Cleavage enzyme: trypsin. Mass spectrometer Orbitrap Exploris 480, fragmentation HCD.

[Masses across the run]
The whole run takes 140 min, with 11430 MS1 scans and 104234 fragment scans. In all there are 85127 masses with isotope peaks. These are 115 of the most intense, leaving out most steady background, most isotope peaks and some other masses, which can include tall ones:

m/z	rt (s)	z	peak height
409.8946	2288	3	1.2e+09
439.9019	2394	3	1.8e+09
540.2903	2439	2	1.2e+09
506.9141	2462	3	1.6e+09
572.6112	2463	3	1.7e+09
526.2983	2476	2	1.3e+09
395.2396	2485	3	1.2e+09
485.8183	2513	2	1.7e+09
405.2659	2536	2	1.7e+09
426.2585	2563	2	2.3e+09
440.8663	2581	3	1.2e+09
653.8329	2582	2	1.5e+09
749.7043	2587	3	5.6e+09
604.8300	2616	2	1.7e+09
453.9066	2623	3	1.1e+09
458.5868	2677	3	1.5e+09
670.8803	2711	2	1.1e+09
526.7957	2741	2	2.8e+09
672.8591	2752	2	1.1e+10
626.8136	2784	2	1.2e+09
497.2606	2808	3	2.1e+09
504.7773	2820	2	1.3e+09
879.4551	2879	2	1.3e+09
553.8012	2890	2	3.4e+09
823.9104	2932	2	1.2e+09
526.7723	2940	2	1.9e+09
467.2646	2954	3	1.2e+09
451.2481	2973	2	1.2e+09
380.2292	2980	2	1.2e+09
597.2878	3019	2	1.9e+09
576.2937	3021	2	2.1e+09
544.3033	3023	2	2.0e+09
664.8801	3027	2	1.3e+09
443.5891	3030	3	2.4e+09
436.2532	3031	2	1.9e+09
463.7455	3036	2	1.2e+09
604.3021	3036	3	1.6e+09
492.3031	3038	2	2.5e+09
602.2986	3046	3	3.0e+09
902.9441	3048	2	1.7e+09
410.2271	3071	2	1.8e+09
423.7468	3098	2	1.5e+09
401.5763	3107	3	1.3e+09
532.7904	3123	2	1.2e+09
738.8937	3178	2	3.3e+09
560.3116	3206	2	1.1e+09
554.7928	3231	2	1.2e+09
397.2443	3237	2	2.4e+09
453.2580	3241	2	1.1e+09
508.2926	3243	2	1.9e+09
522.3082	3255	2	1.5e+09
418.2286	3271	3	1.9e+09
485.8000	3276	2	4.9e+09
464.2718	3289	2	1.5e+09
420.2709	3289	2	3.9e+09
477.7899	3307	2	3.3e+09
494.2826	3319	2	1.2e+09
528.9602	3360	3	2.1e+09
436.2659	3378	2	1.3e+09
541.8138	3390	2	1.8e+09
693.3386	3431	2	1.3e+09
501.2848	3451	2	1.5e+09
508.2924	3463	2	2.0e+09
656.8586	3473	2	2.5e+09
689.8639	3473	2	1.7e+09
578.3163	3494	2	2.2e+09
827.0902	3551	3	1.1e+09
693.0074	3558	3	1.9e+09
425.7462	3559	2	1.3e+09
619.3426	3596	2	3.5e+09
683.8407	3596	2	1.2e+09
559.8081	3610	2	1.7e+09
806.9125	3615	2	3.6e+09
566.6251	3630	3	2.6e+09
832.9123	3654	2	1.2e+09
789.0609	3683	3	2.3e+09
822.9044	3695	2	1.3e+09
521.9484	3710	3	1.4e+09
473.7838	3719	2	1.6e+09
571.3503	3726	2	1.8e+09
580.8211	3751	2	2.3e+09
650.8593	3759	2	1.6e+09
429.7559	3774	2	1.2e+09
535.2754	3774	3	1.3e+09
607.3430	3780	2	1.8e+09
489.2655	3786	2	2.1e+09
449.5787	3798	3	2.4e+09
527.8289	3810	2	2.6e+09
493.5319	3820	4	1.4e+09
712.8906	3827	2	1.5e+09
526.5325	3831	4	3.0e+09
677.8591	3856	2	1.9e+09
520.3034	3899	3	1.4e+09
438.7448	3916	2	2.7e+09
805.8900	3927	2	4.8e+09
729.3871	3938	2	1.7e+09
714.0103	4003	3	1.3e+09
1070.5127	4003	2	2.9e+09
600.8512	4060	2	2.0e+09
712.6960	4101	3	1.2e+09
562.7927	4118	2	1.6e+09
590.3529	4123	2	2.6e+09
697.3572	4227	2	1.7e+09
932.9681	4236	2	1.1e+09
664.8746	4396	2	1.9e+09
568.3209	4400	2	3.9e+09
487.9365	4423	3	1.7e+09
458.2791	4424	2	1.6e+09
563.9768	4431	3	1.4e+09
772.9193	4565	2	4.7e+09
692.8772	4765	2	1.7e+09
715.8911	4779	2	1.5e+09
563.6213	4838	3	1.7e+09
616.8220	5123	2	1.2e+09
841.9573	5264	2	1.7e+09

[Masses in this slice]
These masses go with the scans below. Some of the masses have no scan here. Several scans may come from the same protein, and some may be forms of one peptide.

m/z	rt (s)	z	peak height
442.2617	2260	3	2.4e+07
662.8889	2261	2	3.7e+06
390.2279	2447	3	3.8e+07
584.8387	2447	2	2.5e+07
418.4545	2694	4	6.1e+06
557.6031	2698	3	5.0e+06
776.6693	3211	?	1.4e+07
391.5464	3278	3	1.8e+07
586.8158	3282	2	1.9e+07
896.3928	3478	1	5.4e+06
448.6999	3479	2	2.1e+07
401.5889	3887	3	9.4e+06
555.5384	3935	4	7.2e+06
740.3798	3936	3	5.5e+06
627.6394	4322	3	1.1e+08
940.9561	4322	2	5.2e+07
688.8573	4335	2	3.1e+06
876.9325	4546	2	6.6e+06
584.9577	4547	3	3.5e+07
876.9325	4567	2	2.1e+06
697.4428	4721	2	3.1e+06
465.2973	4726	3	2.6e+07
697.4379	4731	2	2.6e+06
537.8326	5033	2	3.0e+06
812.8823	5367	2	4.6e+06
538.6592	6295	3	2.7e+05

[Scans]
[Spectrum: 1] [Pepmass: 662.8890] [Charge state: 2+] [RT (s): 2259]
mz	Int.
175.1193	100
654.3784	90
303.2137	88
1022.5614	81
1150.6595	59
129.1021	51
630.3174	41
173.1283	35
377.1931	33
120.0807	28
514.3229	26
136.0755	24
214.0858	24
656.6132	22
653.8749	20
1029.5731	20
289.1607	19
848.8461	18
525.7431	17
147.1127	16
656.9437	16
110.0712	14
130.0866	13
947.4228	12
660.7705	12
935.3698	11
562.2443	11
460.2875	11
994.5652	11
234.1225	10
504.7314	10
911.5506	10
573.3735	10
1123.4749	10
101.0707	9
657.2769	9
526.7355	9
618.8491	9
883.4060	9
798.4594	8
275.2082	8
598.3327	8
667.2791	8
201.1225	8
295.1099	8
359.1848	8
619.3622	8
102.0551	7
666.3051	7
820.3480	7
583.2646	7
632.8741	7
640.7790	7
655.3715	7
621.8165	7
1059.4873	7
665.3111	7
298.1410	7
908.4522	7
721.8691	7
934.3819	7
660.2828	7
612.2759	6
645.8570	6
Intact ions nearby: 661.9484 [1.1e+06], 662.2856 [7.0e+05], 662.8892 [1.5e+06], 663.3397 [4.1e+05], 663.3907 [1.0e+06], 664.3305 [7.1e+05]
Assignments: {"102.0551": "imm E", "175.1193": "y1", "298.1410": "b3", "303.2137": "y2", "514.3229": "y8++", "654.3784": "precursor-NH3++", "798.4594": "y6-NH3", "911.5506": "y7-NH3", "994.5652": "a9", "1022.5614": "b9", "1150.6595": "b10"}
Peptide: APEVILRNEKR
Reliability: 85%
Protein: DNA-directed RNA polymerase subunit beta' (rpoC, A0A412Y7M5, Bacteroides intestinalis)

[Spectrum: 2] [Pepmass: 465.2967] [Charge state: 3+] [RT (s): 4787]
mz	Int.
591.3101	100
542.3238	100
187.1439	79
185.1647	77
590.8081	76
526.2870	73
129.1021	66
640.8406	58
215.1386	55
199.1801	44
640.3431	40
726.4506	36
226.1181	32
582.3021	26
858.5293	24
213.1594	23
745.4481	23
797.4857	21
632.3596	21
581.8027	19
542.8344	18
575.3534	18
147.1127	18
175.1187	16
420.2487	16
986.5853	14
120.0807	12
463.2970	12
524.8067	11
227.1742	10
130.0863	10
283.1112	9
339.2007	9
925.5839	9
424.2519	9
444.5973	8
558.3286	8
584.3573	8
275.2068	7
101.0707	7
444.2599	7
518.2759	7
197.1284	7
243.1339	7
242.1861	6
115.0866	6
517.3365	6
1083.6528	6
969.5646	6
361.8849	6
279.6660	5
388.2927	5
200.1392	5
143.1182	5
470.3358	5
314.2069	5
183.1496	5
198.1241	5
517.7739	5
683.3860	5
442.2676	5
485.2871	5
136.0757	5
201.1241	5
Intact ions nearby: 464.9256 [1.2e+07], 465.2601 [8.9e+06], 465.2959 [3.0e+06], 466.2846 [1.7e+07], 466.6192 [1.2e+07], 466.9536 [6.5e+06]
Assignments: {"175.1187": "y1", "199.1801": "a2", "227.1742": "b2", "463.2970": "y8++", "575.3534": "y10-H2O++", "584.3573": "y10++", "726.4506": "y6", "797.4857": "y7", "925.5839": "y8"}
Peptide: LIEIKAPEVILR
Reliability: 90%
Protein: DNA-directed RNA polymerase subunit beta' (rpoC, A0A412Y7M5, Bacteroides intestinalis)
Probable co-eluting peptide: TLVPQIIDELKK/3 at m/z 466.28, with y1 147.1127, b2 215.1386, y2 275.2068, b3 314.2069, y3 388.2927, y4 517.3365, y5 632.3596, y6 745.4481, y7 858.5293, y8 986.5853

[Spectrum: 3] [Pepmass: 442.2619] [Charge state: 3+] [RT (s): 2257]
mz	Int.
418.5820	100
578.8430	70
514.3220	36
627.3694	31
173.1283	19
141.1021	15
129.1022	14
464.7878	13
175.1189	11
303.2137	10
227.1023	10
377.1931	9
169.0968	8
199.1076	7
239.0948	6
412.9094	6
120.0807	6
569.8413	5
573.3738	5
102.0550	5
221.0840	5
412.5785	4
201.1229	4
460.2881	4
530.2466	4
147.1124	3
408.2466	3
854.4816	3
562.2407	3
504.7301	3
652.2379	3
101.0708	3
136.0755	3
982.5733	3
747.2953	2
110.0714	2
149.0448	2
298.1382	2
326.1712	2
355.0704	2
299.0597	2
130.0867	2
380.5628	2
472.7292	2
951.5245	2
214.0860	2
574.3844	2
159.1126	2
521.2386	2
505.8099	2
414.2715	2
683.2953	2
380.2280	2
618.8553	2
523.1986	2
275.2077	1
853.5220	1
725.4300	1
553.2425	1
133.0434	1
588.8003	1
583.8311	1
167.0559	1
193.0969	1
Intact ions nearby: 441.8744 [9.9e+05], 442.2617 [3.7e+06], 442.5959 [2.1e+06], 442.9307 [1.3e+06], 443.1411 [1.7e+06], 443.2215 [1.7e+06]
The same neutral mass as scan 1, in a different charge state and at about the same time. Shared peaks include scan 1's b3, y1, y2 and y8++.
Assignments: {"102.0550": "imm E", "141.1021": "a2", "169.0968": "b2", "175.1189": "y1", "199.1076": "int. PE-CO", "227.1023": "int. PE", "298.1382": "b3", "303.2137": "y2", "326.1712": "int. PEV", "408.2466": "y6++", "418.5820": "y10+++", "464.7878": "y7++", "505.8099": "y8-NH3++", "514.3220": "y8++", "569.8413": "y9-H2O++", "578.8430": "y9++", "618.8553": "y10-NH3++", "627.3694": "y10++"}
Peptide: APEVILRNEKR
Reliability: 99%
Protein: DNA-directed RNA polymerase subunit beta' (rpoC, A0A412Y7M5, Bacteroides intestinalis)
Probable co-eluting peptide: FM(+15.99)NNEVIGQKK/3 at m/z 441.90, with y1 147.1124, y2 275.2077, y4 460.2881, b4 523.1986, y5 573.3738, b5 652.2379

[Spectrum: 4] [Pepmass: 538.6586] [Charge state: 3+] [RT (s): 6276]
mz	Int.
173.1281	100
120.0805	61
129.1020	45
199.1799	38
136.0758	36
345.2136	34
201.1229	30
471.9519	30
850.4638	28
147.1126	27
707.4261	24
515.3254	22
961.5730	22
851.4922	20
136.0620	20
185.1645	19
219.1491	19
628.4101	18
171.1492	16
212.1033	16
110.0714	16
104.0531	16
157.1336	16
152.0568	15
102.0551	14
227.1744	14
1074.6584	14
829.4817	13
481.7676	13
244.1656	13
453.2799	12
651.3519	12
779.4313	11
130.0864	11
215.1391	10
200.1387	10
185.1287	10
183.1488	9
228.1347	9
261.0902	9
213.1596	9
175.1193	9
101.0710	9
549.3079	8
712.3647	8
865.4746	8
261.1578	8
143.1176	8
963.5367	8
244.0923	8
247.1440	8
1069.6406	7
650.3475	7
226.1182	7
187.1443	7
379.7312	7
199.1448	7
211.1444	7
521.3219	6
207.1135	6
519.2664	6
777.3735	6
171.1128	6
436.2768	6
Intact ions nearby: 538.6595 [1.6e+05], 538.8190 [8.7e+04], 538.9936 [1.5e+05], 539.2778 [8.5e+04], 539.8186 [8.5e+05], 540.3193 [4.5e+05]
Assignments: {"129.1020": "y1-H2O", "130.0864": "y1-NH3", "136.0758": "imm Y", "147.1126": "y1", "173.1281": "a2", "201.1229": "b2", "345.2136": "y3", "453.2799": "int. LPNK", "471.9519": "y13+++", "515.3254": "y5", "628.4101": "y6", "707.4261": "y13++", "961.5730": "y9", "1074.6584": "y10"}
Peptide: SLPNKIGYLLGLPTK
Reliability: 99%
Protein: DNA-directed RNA polymerase subunit beta' (rpoC, A0A412Y7M5, Bacteroides intestinalis)

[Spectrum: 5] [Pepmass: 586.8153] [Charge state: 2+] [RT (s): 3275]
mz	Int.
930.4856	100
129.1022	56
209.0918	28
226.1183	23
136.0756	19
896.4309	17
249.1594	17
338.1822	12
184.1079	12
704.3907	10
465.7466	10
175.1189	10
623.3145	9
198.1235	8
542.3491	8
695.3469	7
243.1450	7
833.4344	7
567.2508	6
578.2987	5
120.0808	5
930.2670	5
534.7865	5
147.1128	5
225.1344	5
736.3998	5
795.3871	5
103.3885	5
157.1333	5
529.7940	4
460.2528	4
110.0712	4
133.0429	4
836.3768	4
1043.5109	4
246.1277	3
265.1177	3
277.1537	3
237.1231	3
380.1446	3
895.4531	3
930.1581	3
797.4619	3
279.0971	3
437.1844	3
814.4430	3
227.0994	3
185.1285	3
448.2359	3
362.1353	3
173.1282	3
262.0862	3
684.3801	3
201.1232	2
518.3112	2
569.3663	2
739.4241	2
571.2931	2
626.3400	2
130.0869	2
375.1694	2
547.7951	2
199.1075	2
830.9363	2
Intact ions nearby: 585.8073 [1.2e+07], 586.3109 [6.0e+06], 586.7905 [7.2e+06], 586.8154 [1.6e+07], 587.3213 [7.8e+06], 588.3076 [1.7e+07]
Assignments: {"175.1189": "y1", "225.1344": "b2-H2O", "226.1183": "b2-NH3", "243.1450": "b2", "465.7466": "y7++", "518.3112": "y4", "529.7940": "y8++", "578.2987": "precursor-NH3++", "704.3907": "y5", "833.4344": "y6", "930.4856": "y7"}
Peptide: NKPEWMIVR
Reliability: 99%
Protein: DNA-directed RNA polymerase subunit beta' (rpoC, A0A412Y7M5, Bacteroides intestinalis)

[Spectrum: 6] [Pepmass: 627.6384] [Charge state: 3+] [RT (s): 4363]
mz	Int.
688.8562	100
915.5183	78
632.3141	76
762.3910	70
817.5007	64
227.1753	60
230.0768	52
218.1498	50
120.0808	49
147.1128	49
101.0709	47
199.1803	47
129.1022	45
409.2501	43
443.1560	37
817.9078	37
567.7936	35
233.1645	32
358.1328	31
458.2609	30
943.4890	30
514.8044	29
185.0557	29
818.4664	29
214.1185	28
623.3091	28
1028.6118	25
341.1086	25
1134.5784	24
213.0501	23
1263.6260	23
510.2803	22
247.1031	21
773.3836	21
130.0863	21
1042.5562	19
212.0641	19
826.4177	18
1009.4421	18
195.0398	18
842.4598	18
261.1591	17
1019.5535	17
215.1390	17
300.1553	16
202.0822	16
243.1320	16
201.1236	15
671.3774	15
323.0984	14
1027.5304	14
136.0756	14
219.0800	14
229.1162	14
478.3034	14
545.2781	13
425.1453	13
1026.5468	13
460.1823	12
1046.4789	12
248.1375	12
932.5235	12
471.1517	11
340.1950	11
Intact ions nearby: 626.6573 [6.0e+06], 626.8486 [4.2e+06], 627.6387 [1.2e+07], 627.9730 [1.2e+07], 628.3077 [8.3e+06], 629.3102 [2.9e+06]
Assignments: {"101.0709": "imm Q", "120.0808": "imm F", "129.1022": "y1-H2O", "130.0863": "y1-NH3", "147.1128": "y1", "201.1236": "y2-NH3", "202.0822": "a2", "212.0641": "b2-H2O", "213.0501": "b2-NH3", "215.1390": "int. LE-CO", "218.1498": "y2", "230.0768": "b2", "233.1645": "int. FL-CO", "243.1320": "int. LE", "261.1591": "int. FL", "340.1950": "int. PNK", "341.1086": "b3-NH3", "358.1328": "b3", "409.2501": "y7++", "478.3034": "y4", "510.2803": "y9++", "567.7936": "y10++", "623.3091": "y11-H2O++", "632.3141": "y11++", "688.8562": "y12++", "762.3910": "y13++", "817.5007": "y7", "817.9078": "y14-NH3++", "826.4177": "y14++", "932.5235": "y8", "1019.5535": "y9", "1134.5784": "y10", "1263.6260": "y11"}
Peptide: DNQFLEDSDPNKFIAK
Reliability: 99%
Protein: DNA-directed RNA polymerase subunit beta' (rpoC, A0A412Y7M5, Bacteroides intestinalis)

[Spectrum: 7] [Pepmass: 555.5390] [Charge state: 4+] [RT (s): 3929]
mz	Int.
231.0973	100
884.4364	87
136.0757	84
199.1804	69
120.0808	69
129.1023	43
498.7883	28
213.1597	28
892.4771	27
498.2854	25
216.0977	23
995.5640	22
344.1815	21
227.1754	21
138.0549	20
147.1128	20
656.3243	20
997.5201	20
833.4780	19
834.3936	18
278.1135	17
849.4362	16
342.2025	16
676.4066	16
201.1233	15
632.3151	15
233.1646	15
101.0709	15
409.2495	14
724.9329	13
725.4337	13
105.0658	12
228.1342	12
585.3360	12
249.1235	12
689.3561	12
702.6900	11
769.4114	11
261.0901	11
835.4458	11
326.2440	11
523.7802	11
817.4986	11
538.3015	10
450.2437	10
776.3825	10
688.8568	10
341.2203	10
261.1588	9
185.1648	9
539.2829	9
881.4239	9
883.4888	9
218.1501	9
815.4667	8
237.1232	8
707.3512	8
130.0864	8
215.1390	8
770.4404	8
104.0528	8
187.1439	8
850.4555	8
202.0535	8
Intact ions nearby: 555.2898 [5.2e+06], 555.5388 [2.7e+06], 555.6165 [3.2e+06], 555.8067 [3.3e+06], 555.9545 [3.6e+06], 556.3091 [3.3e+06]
Against scan 6, the neutral mass is about 338.23 Da heavier. Recurring here: that scan's y1, y2, y7, y7++, y11++ and y12++.
Assignments: {"101.0709": "imm Q", "120.0808": "imm F", "129.1023": "y1-H2O", "130.0864": "y1-NH3", "147.1128": "y1", "201.1233": "y2-NH3", "218.1501": "y2", "409.2495": "y7++", "632.3151": "y11++", "688.8568": "y12++", "689.3561": "y12++ isotope", "702.6900": "y18+++", "817.4986": "y7"}
Peptide: LPKDNQFLEDSDPNKFIAK
Reliability: 90%
Protein: DNA-directed RNA polymerase subunit beta' (rpoC, A0A412Y7M5, Bacteroides intestinalis)

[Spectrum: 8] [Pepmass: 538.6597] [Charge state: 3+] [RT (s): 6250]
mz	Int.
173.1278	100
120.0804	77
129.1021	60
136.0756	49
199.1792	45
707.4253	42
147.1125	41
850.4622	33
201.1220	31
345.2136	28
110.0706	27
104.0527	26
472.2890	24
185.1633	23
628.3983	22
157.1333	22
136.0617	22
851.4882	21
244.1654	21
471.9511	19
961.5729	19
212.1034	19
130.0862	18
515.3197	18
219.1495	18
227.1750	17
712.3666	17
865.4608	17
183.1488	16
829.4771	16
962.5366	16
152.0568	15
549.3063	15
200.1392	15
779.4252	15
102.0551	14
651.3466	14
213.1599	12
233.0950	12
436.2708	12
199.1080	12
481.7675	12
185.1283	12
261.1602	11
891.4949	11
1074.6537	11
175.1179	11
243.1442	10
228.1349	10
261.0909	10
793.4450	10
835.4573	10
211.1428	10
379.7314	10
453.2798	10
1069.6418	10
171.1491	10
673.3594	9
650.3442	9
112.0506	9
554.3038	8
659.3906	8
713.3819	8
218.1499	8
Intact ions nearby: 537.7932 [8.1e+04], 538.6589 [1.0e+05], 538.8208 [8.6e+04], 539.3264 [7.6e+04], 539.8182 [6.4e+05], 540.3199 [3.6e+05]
Same precursor as scan 4 and at about the same time. The peaks in common include that scan's y1, y3, y5, y6, y9, y10, y13++ and y13+++.
Assignments: {"129.1021": "y1-H2O", "130.0862": "y1-NH3", "136.0756": "imm Y", "147.1125": "y1", "173.1278": "a2", "201.1220": "b2", "345.2136": "y3", "453.2798": "int. LPNK", "471.9511": "y13+++", "472.2890": "y9-H2O++", "515.3197": "y5", "628.3983": "y6", "707.4253": "y13++", "961.5729": "y9", "1074.6537": "y10"}
Peptide: SLPNKIGYLLGLPTK
Reliability: 99%
Protein: DNA-directed RNA polymerase subunit beta' (rpoC, A0A412Y7M5, Bacteroides intestinalis)

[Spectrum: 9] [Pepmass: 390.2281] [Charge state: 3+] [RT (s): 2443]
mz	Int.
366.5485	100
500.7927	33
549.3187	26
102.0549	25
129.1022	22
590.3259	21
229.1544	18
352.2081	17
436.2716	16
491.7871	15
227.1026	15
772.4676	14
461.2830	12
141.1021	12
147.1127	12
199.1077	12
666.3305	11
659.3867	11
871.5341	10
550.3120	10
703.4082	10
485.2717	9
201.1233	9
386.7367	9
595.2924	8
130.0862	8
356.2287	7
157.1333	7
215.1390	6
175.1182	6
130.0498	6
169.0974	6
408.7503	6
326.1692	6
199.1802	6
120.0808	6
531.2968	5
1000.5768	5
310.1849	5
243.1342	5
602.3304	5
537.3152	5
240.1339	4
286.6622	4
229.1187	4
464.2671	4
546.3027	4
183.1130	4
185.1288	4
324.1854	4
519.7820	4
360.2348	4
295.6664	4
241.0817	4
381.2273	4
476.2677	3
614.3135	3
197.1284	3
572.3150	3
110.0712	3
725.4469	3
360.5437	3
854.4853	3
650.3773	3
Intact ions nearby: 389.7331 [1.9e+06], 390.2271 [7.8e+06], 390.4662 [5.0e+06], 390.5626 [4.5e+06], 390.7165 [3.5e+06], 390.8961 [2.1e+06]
Compared with scan 3, the neutral mass is about 156.10 Da lighter. Recurring here: scan 3's b2. Moved by the same mass, divided by the ion's charge: that scan's y2 to 147.1127 (y1 here), y7++ to 386.7367 (y6++ here), y8++ to 436.2716 (y7++ here), y9++ to 500.7927 (y8++ here), y10++ to 549.3187 (y9++ here).
Assignments: {"102.0549": "imm E", "129.1022": "y1-H2O", "130.0862": "y1-NH3", "141.1021": "a2", "147.1127": "y1", "169.0974": "b2", "326.1692": "int. PEV", "366.5485": "y9+++", "386.7367": "y6++", "436.2716": "y7++", "491.7871": "y8-H2O++", "500.7927": "y8++", "546.3027": "y4", "549.3187": "y9++", "659.3867": "y5", "772.4676": "y6", "871.5341": "y7", "1000.5768": "y8"}
Peptide: APEVILRNEK
Reliability: 99%
Protein: DNA-directed RNA polymerase subunit beta' (rpoC, A0A412Y7M5, Bacteroides intestinalis)

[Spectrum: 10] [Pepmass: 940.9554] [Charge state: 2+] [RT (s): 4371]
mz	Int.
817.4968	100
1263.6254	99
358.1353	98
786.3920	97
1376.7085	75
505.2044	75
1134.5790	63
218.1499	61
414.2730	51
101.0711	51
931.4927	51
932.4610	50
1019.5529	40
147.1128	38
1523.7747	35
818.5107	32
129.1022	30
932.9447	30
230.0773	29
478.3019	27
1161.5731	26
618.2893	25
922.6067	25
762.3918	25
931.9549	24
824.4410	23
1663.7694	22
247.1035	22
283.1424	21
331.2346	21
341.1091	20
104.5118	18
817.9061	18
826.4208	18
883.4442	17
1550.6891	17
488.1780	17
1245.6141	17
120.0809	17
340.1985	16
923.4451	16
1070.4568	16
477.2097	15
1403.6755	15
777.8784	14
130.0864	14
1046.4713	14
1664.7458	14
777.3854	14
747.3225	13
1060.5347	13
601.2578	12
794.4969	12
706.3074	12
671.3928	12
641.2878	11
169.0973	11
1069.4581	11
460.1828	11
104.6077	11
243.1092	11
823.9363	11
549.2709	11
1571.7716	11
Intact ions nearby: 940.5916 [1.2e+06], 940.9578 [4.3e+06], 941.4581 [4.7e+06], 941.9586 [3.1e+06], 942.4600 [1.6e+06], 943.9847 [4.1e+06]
The same neutral mass as scan 6, in a different charge state and at about the same time. The peaks in common include that scan's y2, y4, y7, y9, y10, y11, y13++ and y14++.
Assignments: {"101.0711": "imm Q", "120.0809": "imm F", "129.1022": "y1-H2O", "130.0864": "y1-NH3", "147.1128": "y1", "218.1499": "y2", "230.0773": "b2", "243.1092": "int. NQ", "331.2346": "y3", "340.1985": "int. PNK", "341.1091": "b3-NH3", "358.1353": "b3", "477.2097": "a4", "478.3019": "y4", "488.1780": "b4-NH3", "505.2044": "b4", "601.2578": "b5-NH3", "618.2893": "b5", "671.3928": "int. PNKFIA", "762.3918": "y13++", "817.4968": "y7", "817.9061": "y14-NH3++", "826.4208": "y14++", "883.4442": "y15++", "931.9549": "precursor-H2O++", "932.4610": "precursor-H2O++ isotope", "1019.5529": "y9", "1134.5790": "y10", "1245.6141": "y11-H2O", "1263.6254": "y11", "1376.7085": "y12", "1523.7747": "y13", "1550.6891": "b13", "1663.7694": "b14"}
Peptide: DNQFLEDSDPNKFIAK
Reliability: 99%
Protein: DNA-directed RNA polymerase subunit beta' (rpoC, A0A412Y7M5, Bacteroides intestinalis)
Probable co-eluting peptide: FYPANQTEPSVVLEC(+57.02)K/2 at m/z 941.46, with y4 549.2709, y8 931.4927, y9 1060.5347, y12 1403.6755, y14 1571.7716

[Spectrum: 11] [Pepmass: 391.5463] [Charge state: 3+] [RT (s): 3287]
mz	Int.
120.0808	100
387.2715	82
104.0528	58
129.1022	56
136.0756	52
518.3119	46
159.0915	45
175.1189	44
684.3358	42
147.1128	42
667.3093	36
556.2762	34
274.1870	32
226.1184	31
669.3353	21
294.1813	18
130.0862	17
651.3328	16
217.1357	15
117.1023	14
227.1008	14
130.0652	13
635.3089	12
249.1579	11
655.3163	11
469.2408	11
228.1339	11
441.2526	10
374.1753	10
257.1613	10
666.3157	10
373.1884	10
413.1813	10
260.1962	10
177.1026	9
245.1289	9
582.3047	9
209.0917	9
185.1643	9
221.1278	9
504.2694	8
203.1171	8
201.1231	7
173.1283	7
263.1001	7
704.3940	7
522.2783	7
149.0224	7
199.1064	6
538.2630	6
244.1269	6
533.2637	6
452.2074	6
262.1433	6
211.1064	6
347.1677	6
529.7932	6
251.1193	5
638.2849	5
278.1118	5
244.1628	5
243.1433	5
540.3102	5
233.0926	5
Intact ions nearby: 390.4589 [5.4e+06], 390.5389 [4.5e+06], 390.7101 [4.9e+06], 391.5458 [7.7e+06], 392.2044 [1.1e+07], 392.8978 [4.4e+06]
Same neutral mass as scan 5, at another charge and at about the same time. The peaks in common include scan 5's b2, y1, y4, y5 and y8++.
Assignments: {"104.0528": "imm M", "159.0915": "imm W", "175.1189": "y1", "226.1184": "b2-NH3", "243.1433": "b2", "257.1613": "y2-NH3", "274.1870": "y2", "387.2715": "y3", "413.1813": "int. PEW", "469.2408": "b4", "518.3119": "y4", "529.7932": "y8++", "655.3163": "b5", "704.3940": "y5"}
Peptide: NKPEWMIVR
Reliability: 99%
Protein: DNA-directed RNA polymerase subunit beta' (rpoC, A0A412Y7M5, Bacteroides intestinalis)

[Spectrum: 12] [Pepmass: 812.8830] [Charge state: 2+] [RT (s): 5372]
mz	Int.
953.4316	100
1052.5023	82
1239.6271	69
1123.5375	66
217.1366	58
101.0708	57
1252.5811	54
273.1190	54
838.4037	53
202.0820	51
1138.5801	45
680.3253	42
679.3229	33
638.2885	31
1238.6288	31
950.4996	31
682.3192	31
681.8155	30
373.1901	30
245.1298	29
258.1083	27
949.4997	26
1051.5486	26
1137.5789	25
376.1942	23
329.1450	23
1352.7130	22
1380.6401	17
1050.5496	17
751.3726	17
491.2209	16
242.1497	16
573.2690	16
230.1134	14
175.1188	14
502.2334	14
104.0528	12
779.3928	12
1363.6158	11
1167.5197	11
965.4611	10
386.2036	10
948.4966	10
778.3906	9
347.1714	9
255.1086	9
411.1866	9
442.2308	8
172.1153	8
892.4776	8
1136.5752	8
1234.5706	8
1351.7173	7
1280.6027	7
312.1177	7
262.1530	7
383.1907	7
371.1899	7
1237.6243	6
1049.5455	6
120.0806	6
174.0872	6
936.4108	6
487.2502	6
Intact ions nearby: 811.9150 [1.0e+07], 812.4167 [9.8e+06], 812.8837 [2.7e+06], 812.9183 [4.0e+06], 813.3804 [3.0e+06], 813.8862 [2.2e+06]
Assignments: {"101.0708": "imm Q", "104.0528": "imm M", "120.0806": "imm F", "175.1188": "y1", "217.1366": "a2", "230.1134": "int. QE-CO", "242.1497": "int. LQ", "245.1298": "b2", "258.1083": "int. QE", "262.1530": "y2", "329.1450": "int. QEA", "371.1899": "int. LQE", "373.1901": "b3", "376.1942": "y3", "442.2308": "int. LQEA", "491.2209": "y4", "502.2334": "b4", "573.2690": "b5", "638.2885": "y5", "681.8155": "y12-H2O++", "682.3192": "y12-H2O++ isotope", "751.3726": "y6", "838.4037": "y7", "936.4108": "y8-NH3", "953.4316": "y8", "1052.5023": "y9", "1123.5375": "y10", "1234.5706": "y11-H2O", "1252.5811": "y11", "1363.6158": "b12", "1380.6401": "y12"}
Peptide: MLQEAVDSLFDNSR
Reliability: 99%
Protein: DNA-directed RNA polymerase subunit beta' (rpoC, A0A412Y7M5, Bacteroides intestinalis)
Probable co-eluting peptide: NSALTSTGLVPFMER/2 at m/z 811.91, with b2 202.0820, b3 273.1190, b4 386.2036, b5 487.2502, y5 679.3229, y6 778.3906, y8 948.4966, y9 1049.5455, y10 1136.5752, y11 1237.6243

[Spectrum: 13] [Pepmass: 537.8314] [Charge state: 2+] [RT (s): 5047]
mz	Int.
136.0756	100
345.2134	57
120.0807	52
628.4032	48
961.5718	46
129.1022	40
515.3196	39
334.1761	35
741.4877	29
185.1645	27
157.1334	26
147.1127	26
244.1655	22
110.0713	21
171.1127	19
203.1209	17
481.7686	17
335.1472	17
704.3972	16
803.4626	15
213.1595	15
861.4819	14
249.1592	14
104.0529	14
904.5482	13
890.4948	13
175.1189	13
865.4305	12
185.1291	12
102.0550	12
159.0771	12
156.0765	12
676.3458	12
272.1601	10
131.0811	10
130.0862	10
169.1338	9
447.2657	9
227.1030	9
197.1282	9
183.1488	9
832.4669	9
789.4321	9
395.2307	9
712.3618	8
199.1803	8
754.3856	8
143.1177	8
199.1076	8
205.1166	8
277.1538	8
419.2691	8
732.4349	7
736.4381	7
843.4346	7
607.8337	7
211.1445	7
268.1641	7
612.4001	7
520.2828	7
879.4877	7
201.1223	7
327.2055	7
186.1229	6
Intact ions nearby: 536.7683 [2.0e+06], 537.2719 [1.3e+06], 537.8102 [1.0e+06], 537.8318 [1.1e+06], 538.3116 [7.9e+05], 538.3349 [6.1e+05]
Compared with scan 4, this peptide measures about 539.31 Da lighter. The peaks in common include scan 4's y1, y3, y5, y6 and y9.
Assignments: {"129.1022": "y1-H2O", "130.0862": "y1-NH3", "136.0756": "imm Y", "143.1177": "a2", "147.1127": "y1", "171.1127": "b2", "183.1488": "int. LP-CO", "199.1076": "int. PT", "211.1445": "int. LP", "249.1592": "y5-H2O++", "268.1641": "int. GLP", "277.1538": "int. YL", "327.2055": "y3-H2O", "334.1761": "b3", "345.2134": "y3", "515.3196": "y5", "628.4032": "y6", "741.4877": "y7", "904.5482": "y8", "961.5718": "y9"}
Peptide: IGYLLGLPTK
Reliability: 99%
Protein: DNA-directed RNA polymerase subunit beta' (rpoC, A0A412Y7M5, Bacteroides intestinalis)

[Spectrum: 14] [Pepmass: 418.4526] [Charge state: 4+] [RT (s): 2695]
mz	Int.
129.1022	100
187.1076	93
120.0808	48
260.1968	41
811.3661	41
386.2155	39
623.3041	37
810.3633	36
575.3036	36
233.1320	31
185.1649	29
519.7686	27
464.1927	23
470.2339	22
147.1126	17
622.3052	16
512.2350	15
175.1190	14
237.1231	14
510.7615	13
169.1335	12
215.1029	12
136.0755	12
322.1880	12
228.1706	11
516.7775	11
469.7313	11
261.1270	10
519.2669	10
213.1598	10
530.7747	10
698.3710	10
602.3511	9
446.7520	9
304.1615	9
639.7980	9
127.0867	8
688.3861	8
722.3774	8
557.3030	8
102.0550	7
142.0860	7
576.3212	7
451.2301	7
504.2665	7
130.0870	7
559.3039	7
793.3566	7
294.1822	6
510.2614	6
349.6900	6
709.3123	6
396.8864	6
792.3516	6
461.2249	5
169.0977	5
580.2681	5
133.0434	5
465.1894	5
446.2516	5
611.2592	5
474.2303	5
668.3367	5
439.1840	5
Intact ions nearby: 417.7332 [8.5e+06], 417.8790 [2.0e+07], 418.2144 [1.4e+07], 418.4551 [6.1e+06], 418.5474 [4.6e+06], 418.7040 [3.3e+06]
Assignments: {"102.0550": "imm E", "120.0808": "imm F", "133.0434": "imm C(cam)", "136.0755": "imm Y", "175.1190": "y1", "237.1231": "a2", "304.1615": "y2", "464.1927": "y3", "474.2303": "b8++", "530.7747": "b9++", "611.2592": "y4", "639.7980": "y10++"}
Peptide: TYKPERDGLFC(+57.02)ER
Reliability: 90%
Protein: DNA-directed RNA polymerase subunit beta' (rpoC, A0A412Y7M5, Bacteroides intestinalis)
Probable co-eluting peptide: DVVKTEEEFR/3 at m/z 417.88, with b2 215.1029, y2 322.1880, y3 451.2301, y4 580.2681, y5 709.3123, y6 810.3633

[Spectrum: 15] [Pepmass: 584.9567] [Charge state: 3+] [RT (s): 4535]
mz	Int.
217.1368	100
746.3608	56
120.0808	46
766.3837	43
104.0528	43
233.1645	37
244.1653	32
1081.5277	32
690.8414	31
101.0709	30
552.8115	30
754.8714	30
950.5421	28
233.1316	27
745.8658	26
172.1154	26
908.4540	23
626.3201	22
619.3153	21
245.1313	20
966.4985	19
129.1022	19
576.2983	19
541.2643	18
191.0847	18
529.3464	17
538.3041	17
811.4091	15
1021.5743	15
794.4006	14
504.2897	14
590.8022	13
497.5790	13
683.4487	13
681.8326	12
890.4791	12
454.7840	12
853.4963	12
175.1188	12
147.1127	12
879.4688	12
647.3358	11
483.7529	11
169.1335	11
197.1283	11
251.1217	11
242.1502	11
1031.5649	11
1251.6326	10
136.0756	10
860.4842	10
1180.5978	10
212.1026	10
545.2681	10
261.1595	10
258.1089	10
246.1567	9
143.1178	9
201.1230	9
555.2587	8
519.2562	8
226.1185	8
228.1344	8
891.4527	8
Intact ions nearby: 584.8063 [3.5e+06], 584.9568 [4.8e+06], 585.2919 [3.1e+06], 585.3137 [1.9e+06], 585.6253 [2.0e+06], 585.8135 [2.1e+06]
Relative to scan 12, the neutral mass is about 128.10 Da heavier. Shared peaks include that scan's b2. Moved by the same mass: scan 12's y3 to 504.2897 (y4 here), y4 to 619.3153 (y5 here), y5 to 766.3837 (y6 here), y6 to 879.4688 (y7 here), y7 to 966.4985 (y8 here).
Assignments: {"101.0709": "imm Q", "104.0528": "imm M", "120.0808": "imm F", "129.1022": "y1-H2O", "147.1127": "y1", "201.1230": "int. SL", "217.1368": "a2", "233.1645": "int. LF-CO", "242.1502": "int. LQ", "245.1313": "b2", "258.1089": "int. QE", "261.1595": "int. LF", "483.7529": "y8++", "504.2897": "y4", "541.2643": "y9++", "555.2587": "b5-H2O", "590.8022": "y10++", "619.3153": "y5", "626.3201": "y11++", "681.8326": "y12-H2O++", "690.8414": "y12++", "745.8658": "y13-H2O++", "746.3608": "y13-NH3++", "754.8714": "y13++", "766.3837": "y6", "811.4091": "y14++", "879.4688": "y7", "966.4985": "y8", "1081.5277": "y9", "1180.5978": "y10", "1251.6326": "y11"}
Peptide: MLQEAVDSLFDNSRK
Reliability: 99%
Protein: DNA-directed RNA polymerase subunit beta' (rpoC, A0A412Y7M5, Bacteroides intestinalis)

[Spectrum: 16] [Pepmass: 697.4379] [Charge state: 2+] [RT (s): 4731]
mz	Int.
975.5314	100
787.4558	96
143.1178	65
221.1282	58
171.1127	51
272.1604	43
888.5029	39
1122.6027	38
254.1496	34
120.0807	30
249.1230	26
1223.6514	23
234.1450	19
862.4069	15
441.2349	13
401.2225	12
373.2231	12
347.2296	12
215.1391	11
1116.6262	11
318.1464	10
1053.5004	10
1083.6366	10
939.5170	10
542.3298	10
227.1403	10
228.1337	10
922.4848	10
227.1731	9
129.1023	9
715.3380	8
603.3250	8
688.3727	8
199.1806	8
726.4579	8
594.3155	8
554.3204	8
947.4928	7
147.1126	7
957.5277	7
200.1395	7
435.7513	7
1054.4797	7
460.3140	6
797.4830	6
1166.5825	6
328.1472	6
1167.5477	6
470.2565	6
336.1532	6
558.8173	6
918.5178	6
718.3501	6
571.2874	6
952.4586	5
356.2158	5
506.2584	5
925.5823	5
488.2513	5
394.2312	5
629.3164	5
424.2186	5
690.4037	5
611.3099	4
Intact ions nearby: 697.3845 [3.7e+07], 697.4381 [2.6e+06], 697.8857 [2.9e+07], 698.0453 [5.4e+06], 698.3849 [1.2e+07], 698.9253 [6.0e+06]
The same neutral mass as scan 2, at another charge. Shared peaks include scan 2's b2, y6, y7 and y8.
Assignments: {"199.1806": "a2", "227.1731": "b2", "356.2158": "b3", "726.4579": "y6", "797.4830": "y7", "925.5823": "y8"}
Peptide: LIEIKAPEVILR
Reliability: 90%
Protein: DNA-directed RNA polymerase subunit beta' (rpoC, A0A412Y7M5, Bacteroides intestinalis)

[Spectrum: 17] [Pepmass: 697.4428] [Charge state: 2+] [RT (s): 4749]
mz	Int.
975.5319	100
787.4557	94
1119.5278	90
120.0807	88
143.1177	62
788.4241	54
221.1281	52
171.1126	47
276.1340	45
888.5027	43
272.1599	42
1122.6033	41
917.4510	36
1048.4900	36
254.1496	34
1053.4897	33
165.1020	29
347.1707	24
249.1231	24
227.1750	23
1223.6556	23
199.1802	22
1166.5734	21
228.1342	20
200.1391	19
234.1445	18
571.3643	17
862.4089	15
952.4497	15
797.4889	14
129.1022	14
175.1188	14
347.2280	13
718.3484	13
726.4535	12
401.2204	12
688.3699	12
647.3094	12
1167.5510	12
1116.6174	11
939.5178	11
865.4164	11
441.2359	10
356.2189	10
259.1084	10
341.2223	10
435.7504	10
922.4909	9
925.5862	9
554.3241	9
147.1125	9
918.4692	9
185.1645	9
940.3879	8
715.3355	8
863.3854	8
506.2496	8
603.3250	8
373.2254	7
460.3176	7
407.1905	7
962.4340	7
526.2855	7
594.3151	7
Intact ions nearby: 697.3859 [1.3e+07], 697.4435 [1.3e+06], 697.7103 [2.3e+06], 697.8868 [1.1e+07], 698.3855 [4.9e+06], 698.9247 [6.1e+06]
Same neutral mass as scan 2, in a different charge state. Recurring here: that scan's b2, y1, y6, y7 and y8.
Assignments: {"175.1188": "y1", "199.1802": "a2", "227.1750": "b2", "356.2189": "b3", "726.4535": "y6", "797.4889": "y7", "925.5862": "y8"}
Peptide: LIEIKAPEVILR
Reliability: 90%
Protein: DNA-directed RNA polymerase subunit beta' (rpoC, A0A412Y7M5, Bacteroides intestinalis)

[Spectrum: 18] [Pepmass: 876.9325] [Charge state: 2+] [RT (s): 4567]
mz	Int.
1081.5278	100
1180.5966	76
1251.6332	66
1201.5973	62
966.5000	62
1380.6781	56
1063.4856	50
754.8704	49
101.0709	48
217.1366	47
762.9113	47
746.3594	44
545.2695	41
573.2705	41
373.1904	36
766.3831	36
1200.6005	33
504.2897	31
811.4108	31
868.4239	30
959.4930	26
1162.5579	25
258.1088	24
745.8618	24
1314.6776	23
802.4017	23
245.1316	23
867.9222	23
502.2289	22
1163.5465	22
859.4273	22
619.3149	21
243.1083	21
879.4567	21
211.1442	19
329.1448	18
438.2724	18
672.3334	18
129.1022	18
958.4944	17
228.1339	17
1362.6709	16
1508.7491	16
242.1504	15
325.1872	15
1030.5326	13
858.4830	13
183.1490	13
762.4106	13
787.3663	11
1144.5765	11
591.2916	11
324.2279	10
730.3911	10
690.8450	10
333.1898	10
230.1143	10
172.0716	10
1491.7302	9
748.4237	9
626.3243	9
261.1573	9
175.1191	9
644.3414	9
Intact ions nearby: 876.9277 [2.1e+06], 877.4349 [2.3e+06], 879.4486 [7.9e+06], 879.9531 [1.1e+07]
Same neutral mass as scan 15, in a different charge state. The peaks in common include scan 15's y8, y9, y10, y11, y11++, y12++, y13++ and y14++.
Assignments: {"101.0709": "imm Q", "129.1022": "y1-H2O", "217.1366": "a2", "230.1143": "int. QE-CO", "242.1504": "int. LQ", "245.1316": "b2", "258.1088": "int. QE", "261.1573": "int. LF", "329.1448": "int. QEA", "373.1904": "b3", "502.2289": "b4", "504.2897": "y4", "573.2705": "b5", "619.3149": "y5", "626.3243": "y11++", "644.3414": "a6", "672.3334": "b6", "690.8450": "y12++", "745.8618": "y13-H2O++", "746.3594": "y13-NH3++", "754.8704": "y13++", "766.3831": "y6", "787.3663": "b7", "802.4017": "y14-H2O++", "811.4108": "y14++", "867.9222": "precursor-H2O++", "868.4239": "precursor-NH3++", "966.5000": "y8", "1081.5278": "y9", "1180.5966": "y10", "1251.6332": "y11", "1362.6709": "y12-H2O", "1380.6781": "y12", "1508.7491": "y13"}
Peptide: MLQEAVDSLFDNSRK
Reliability: 99%
Protein: DNA-directed RNA polymerase subunit beta' (rpoC, A0A412Y7M5, Bacteroides intestinalis)

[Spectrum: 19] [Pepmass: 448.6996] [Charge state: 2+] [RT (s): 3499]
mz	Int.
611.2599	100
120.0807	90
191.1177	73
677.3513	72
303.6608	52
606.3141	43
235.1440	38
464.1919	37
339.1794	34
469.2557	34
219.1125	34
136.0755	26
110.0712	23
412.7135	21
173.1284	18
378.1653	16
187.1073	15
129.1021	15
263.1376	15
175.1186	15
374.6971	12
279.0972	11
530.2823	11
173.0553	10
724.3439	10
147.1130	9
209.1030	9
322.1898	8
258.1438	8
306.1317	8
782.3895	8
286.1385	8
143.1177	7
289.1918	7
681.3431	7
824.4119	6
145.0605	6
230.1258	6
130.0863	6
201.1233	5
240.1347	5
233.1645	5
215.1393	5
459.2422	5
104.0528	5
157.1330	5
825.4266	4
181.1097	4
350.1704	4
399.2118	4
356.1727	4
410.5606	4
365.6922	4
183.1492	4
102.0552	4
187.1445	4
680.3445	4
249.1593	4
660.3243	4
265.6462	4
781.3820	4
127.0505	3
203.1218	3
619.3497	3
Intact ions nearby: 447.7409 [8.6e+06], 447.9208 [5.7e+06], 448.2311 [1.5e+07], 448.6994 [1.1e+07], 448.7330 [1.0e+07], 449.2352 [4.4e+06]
Compared with scan 14, the neutral mass is about 774.40 Da lighter. The peaks in common include scan 14's y1, y3 and y4.
Assignments: {"102.0552": "imm E", "120.0807": "imm F", "145.0605": "a2", "173.0553": "b2", "175.1186": "y1", "258.1438": "a3", "286.1385": "b3", "306.1317": "y4++", "464.1919": "y3", "611.2599": "y4", "724.3439": "y5"}
Peptide: DGLFC(+57.02)ER
Reliability: 90%
Protein: DNA-directed RNA polymerase subunit beta' (rpoC, A0A412Y7M5, Bacteroides intestinalis)

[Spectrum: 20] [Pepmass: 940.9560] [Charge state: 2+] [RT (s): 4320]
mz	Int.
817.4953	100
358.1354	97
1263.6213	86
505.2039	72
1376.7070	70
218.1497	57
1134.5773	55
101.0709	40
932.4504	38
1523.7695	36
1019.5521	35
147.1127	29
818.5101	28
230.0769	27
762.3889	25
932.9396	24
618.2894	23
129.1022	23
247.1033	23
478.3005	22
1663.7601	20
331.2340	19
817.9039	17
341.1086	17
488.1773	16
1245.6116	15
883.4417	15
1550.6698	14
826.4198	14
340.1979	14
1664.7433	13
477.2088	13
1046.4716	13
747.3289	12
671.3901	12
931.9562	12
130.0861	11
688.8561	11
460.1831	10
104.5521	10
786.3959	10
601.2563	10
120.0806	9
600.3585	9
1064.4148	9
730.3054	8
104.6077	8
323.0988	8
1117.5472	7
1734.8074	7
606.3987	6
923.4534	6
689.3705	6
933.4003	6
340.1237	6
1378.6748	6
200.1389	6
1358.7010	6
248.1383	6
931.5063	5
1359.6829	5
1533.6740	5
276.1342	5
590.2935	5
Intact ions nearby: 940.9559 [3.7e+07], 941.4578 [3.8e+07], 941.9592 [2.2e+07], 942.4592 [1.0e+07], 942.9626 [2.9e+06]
Same precursor as scan 10. Recurring here: scan 10's y9, y10, y11, y12, y13, y13++, y14++ and y15++.
Assignments: {"101.0709": "imm Q", "120.0806": "imm F", "129.1022": "y1-H2O", "130.0861": "y1-NH3", "147.1127": "y1", "200.1389": "y2-H2O", "218.1497": "y2", "230.0769": "b2", "248.1383": "int. QF-CO", "276.1342": "int. QF", "331.2340": "y3", "340.1237": "b3-H2O", "340.1979": "int. PNK", "341.1086": "b3-NH3", "358.1354": "b3", "477.2088": "a4", "478.3005": "y4", "488.1773": "b4-NH3", "505.2039": "b4", "590.2935": "a5", "601.2563": "b5-NH3", "606.3987": "y5", "618.2894": "b5", "671.3901": "int. PNKFIA", "688.8561": "y12++", "730.3054": "b6-NH3", "747.3289": "b6", "762.3889": "y13++", "817.4953": "y7", "817.9039": "y14-NH3++", "826.4198": "y14++", "883.4417": "y15++", "931.9562": "precursor-H2O++", "1019.5521": "y9", "1064.4148": "b9", "1117.5472": "y10-NH3", "1134.5773": "y10", "1245.6116": "y11-H2O", "1263.6213": "y11", "1358.7010": "y12-H2O", "1359.6829": "y12-NH3", "1376.7070": "y12", "1523.7695": "y13", "1550.6698": "b13", "1663.7601": "b14", "1734.8074": "b15"}
Peptide: DNQFLEDSDPNKFIAK
Reliability: 99%
Protein: DNA-directed RNA polymerase subunit beta' (rpoC, A0A412Y7M5, Bacteroides intestinalis)

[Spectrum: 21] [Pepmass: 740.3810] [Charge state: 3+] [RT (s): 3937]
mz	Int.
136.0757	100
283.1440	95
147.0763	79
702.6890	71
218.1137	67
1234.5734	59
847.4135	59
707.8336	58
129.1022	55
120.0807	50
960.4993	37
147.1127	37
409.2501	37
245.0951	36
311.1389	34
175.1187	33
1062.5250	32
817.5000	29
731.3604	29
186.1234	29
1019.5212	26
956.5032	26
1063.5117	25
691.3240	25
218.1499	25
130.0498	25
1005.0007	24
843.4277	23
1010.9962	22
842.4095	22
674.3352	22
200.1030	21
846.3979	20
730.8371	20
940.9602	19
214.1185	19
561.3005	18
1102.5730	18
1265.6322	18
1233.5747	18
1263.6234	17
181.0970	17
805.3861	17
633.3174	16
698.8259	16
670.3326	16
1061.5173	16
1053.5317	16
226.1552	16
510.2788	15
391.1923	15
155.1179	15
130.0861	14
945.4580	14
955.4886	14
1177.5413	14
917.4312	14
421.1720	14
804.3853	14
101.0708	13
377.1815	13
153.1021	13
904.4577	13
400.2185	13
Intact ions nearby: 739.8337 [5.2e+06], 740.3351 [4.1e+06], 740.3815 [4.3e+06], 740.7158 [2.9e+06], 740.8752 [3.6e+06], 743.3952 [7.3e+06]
The same neutral mass as scan 7, in a different charge state and at about the same time. Recurring here: scan 7's y1, y2, y7, y7++ and y18+++.
Assignments: {"101.0708": "imm Q", "120.0807": "imm F", "129.1022": "y1-H2O", "130.0861": "y1-NH3", "147.1127": "y1", "218.1499": "y2", "409.2501": "y7++", "510.2788": "y9++", "670.3326": "y17+++", "702.6890": "y18+++", "817.5000": "y7", "843.4277": "b7", "940.9602": "y16++", "1005.0007": "y17++", "1053.5317": "y18++", "1263.6234": "y11"}
Peptide: LPKDNQFLEDSDPNKFIAK
Reliability: 99%
Protein: DNA-directed RNA polymerase subunit beta' (rpoC, A0A412Y7M5, Bacteroides intestinalis)
Probable co-eluting peptide: AGYEVIGVSVDNEK/2 at m/z 740.37, with b4 421.1720, y6 691.3240, y8 847.4135, y9 960.4993

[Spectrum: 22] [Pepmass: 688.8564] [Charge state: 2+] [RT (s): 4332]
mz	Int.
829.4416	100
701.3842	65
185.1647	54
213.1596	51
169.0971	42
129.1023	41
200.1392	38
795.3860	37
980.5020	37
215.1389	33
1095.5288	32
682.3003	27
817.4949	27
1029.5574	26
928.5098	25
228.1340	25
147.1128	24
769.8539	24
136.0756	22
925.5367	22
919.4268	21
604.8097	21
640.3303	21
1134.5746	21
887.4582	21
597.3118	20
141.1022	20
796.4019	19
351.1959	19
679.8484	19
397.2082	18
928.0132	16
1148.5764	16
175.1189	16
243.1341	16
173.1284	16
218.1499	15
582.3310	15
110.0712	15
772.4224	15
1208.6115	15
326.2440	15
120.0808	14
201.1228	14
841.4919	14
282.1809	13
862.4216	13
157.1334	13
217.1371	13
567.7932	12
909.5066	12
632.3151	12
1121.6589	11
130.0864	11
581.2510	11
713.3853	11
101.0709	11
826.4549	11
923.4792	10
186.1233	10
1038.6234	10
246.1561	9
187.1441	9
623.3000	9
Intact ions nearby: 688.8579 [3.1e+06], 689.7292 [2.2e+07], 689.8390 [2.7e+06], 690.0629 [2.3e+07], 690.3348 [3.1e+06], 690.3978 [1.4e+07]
Compared with scan 6, this peptide measures about 504.20 Da lighter. The peaks in common include that scan's y1, y2, y7, y10, y10++ and y11++.
Assignments: {"120.0808": "imm F", "129.1023": "y1-H2O", "130.0864": "y1-NH3", "147.1128": "y1", "200.1392": "y2-H2O", "201.1228": "y2-NH3", "215.1389": "a2", "218.1499": "y2", "243.1341": "b2", "567.7932": "y10++", "632.3151": "y11++", "679.8484": "precursor-H2O++", "817.4949": "y7", "1134.5746": "y10"}
Peptide: LEDSDPNKFIAK
Reliability: 75%
Protein: DNA-directed RNA polymerase subunit beta' (rpoC, A0A412Y7M5, Bacteroides intestinalis), if the peptide is right

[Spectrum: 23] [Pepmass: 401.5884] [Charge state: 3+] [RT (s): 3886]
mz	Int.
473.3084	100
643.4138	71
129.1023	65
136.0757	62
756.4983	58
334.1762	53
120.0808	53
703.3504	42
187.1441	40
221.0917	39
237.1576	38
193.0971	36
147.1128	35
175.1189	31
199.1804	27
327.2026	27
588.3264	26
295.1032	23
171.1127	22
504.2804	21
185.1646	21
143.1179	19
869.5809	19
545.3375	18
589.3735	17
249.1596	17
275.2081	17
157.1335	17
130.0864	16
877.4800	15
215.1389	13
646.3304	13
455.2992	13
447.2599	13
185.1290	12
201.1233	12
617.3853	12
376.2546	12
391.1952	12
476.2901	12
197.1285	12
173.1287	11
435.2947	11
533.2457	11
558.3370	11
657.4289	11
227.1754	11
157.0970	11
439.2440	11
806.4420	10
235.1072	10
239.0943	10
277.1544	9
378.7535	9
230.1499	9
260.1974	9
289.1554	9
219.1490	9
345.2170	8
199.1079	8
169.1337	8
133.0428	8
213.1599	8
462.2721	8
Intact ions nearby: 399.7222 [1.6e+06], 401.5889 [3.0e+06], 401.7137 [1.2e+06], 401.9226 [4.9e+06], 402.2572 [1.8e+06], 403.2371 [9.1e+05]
Against scan 13, this peptide measures about 128.10 Da heavier. Recurring here: scan 13's b2, b3 and y1. Shifted by that mass: scan 13's y3 to 473.3084 (y4 here), y5 to 643.4138 (y6 here), y6 to 756.4983 (y7 here), y7 to 869.5809 (y8 here).
Assignments: {"129.1023": "y1-H2O", "130.0864": "y1-NH3", "136.0757": "imm Y", "143.1179": "a2", "147.1128": "y1", "171.1127": "b2", "193.0971": "int. GY-CO", "199.1079": "int. PT", "199.1804": "int. LL-CO", "221.0917": "int. GY", "227.1754": "int. LL", "230.1499": "int. TK", "237.1576": "y4++", "249.1596": "int. YL-CO", "275.2081": "y2", "277.1544": "int. YL", "327.2026": "int. PTK", "334.1762": "b3", "376.2546": "y3", "378.7535": "y7++", "435.2947": "y8++", "447.2599": "b4", "455.2992": "y4-H2O", "473.3084": "y4", "545.3375": "y10++", "643.4138": "y6", "756.4983": "y7", "869.5809": "y8"}
Peptide: IGYLLGLPTKK
Reliability: 99%
Protein: DNA-directed RNA polymerase subunit beta' (rpoC, A0A412Y7M5, Bacteroides intestinalis)

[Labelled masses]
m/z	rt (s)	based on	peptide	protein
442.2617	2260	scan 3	APEVILRNEKR	rpoC
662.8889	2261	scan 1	APEVILRNEKR	rpoC
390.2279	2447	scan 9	APEVILRNEK	rpoC
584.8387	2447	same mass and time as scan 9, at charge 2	APEVILRNEK	rpoC
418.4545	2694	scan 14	TYKPERDGLFC(+57.02)ER	rpoC
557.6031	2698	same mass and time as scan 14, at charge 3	TYKPERDGLFC(+57.02)ER	rpoC
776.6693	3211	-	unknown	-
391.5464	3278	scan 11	NKPEWMIVR	rpoC
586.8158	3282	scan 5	NKPEWMIVR	rpoC
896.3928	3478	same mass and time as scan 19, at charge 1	DGLFC(+57.02)ER	rpoC
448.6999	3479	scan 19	DGLFC(+57.02)ER	rpoC
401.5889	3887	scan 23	IGYLLGLPTKK	rpoC
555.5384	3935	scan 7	LPKDNQFLEDSDPNKFIAK	rpoC
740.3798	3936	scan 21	LPKDNQFLEDSDPNKFIAK	rpoC
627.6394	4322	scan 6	DNQFLEDSDPNKFIAK	rpoC
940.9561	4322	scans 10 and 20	DNQFLEDSDPNKFIAK	rpoC
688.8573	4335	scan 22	LEDSDPNKFIAK (uncertain)	rpoC, if the peptide is right
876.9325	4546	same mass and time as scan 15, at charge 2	MLQEAVDSLFDNSRK	rpoC
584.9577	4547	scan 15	MLQEAVDSLFDNSRK	rpoC
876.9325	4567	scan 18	MLQEAVDSLFDNSRK	rpoC
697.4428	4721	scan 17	LIEIKAPEVILR	rpoC
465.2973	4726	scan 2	LIEIKAPEVILR	rpoC
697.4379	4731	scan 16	LIEIKAPEVILR	rpoC
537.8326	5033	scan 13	IGYLLGLPTK	rpoC
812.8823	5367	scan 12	MLQEAVDSLFDNSR	rpoC
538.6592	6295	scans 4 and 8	SLPNKIGYLLGLPTK	rpoC

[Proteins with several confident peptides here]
- Scans 1, 2, 3, 4, 5, 6, 7, 8, 9, 10, 11, 12, 13, 14, 15, 16, 17, 18, 19, 20, 21 and 23: 13 peptides of DNA-directed RNA polymerase subunit beta' (rpoC, A0A412Y7M5, Bacteroides intestinalis). These scans cover residues 44-56, 115-130, 170-188, 243-251 and 293-323 of its 1430 residues. Scan 22 may belong here too.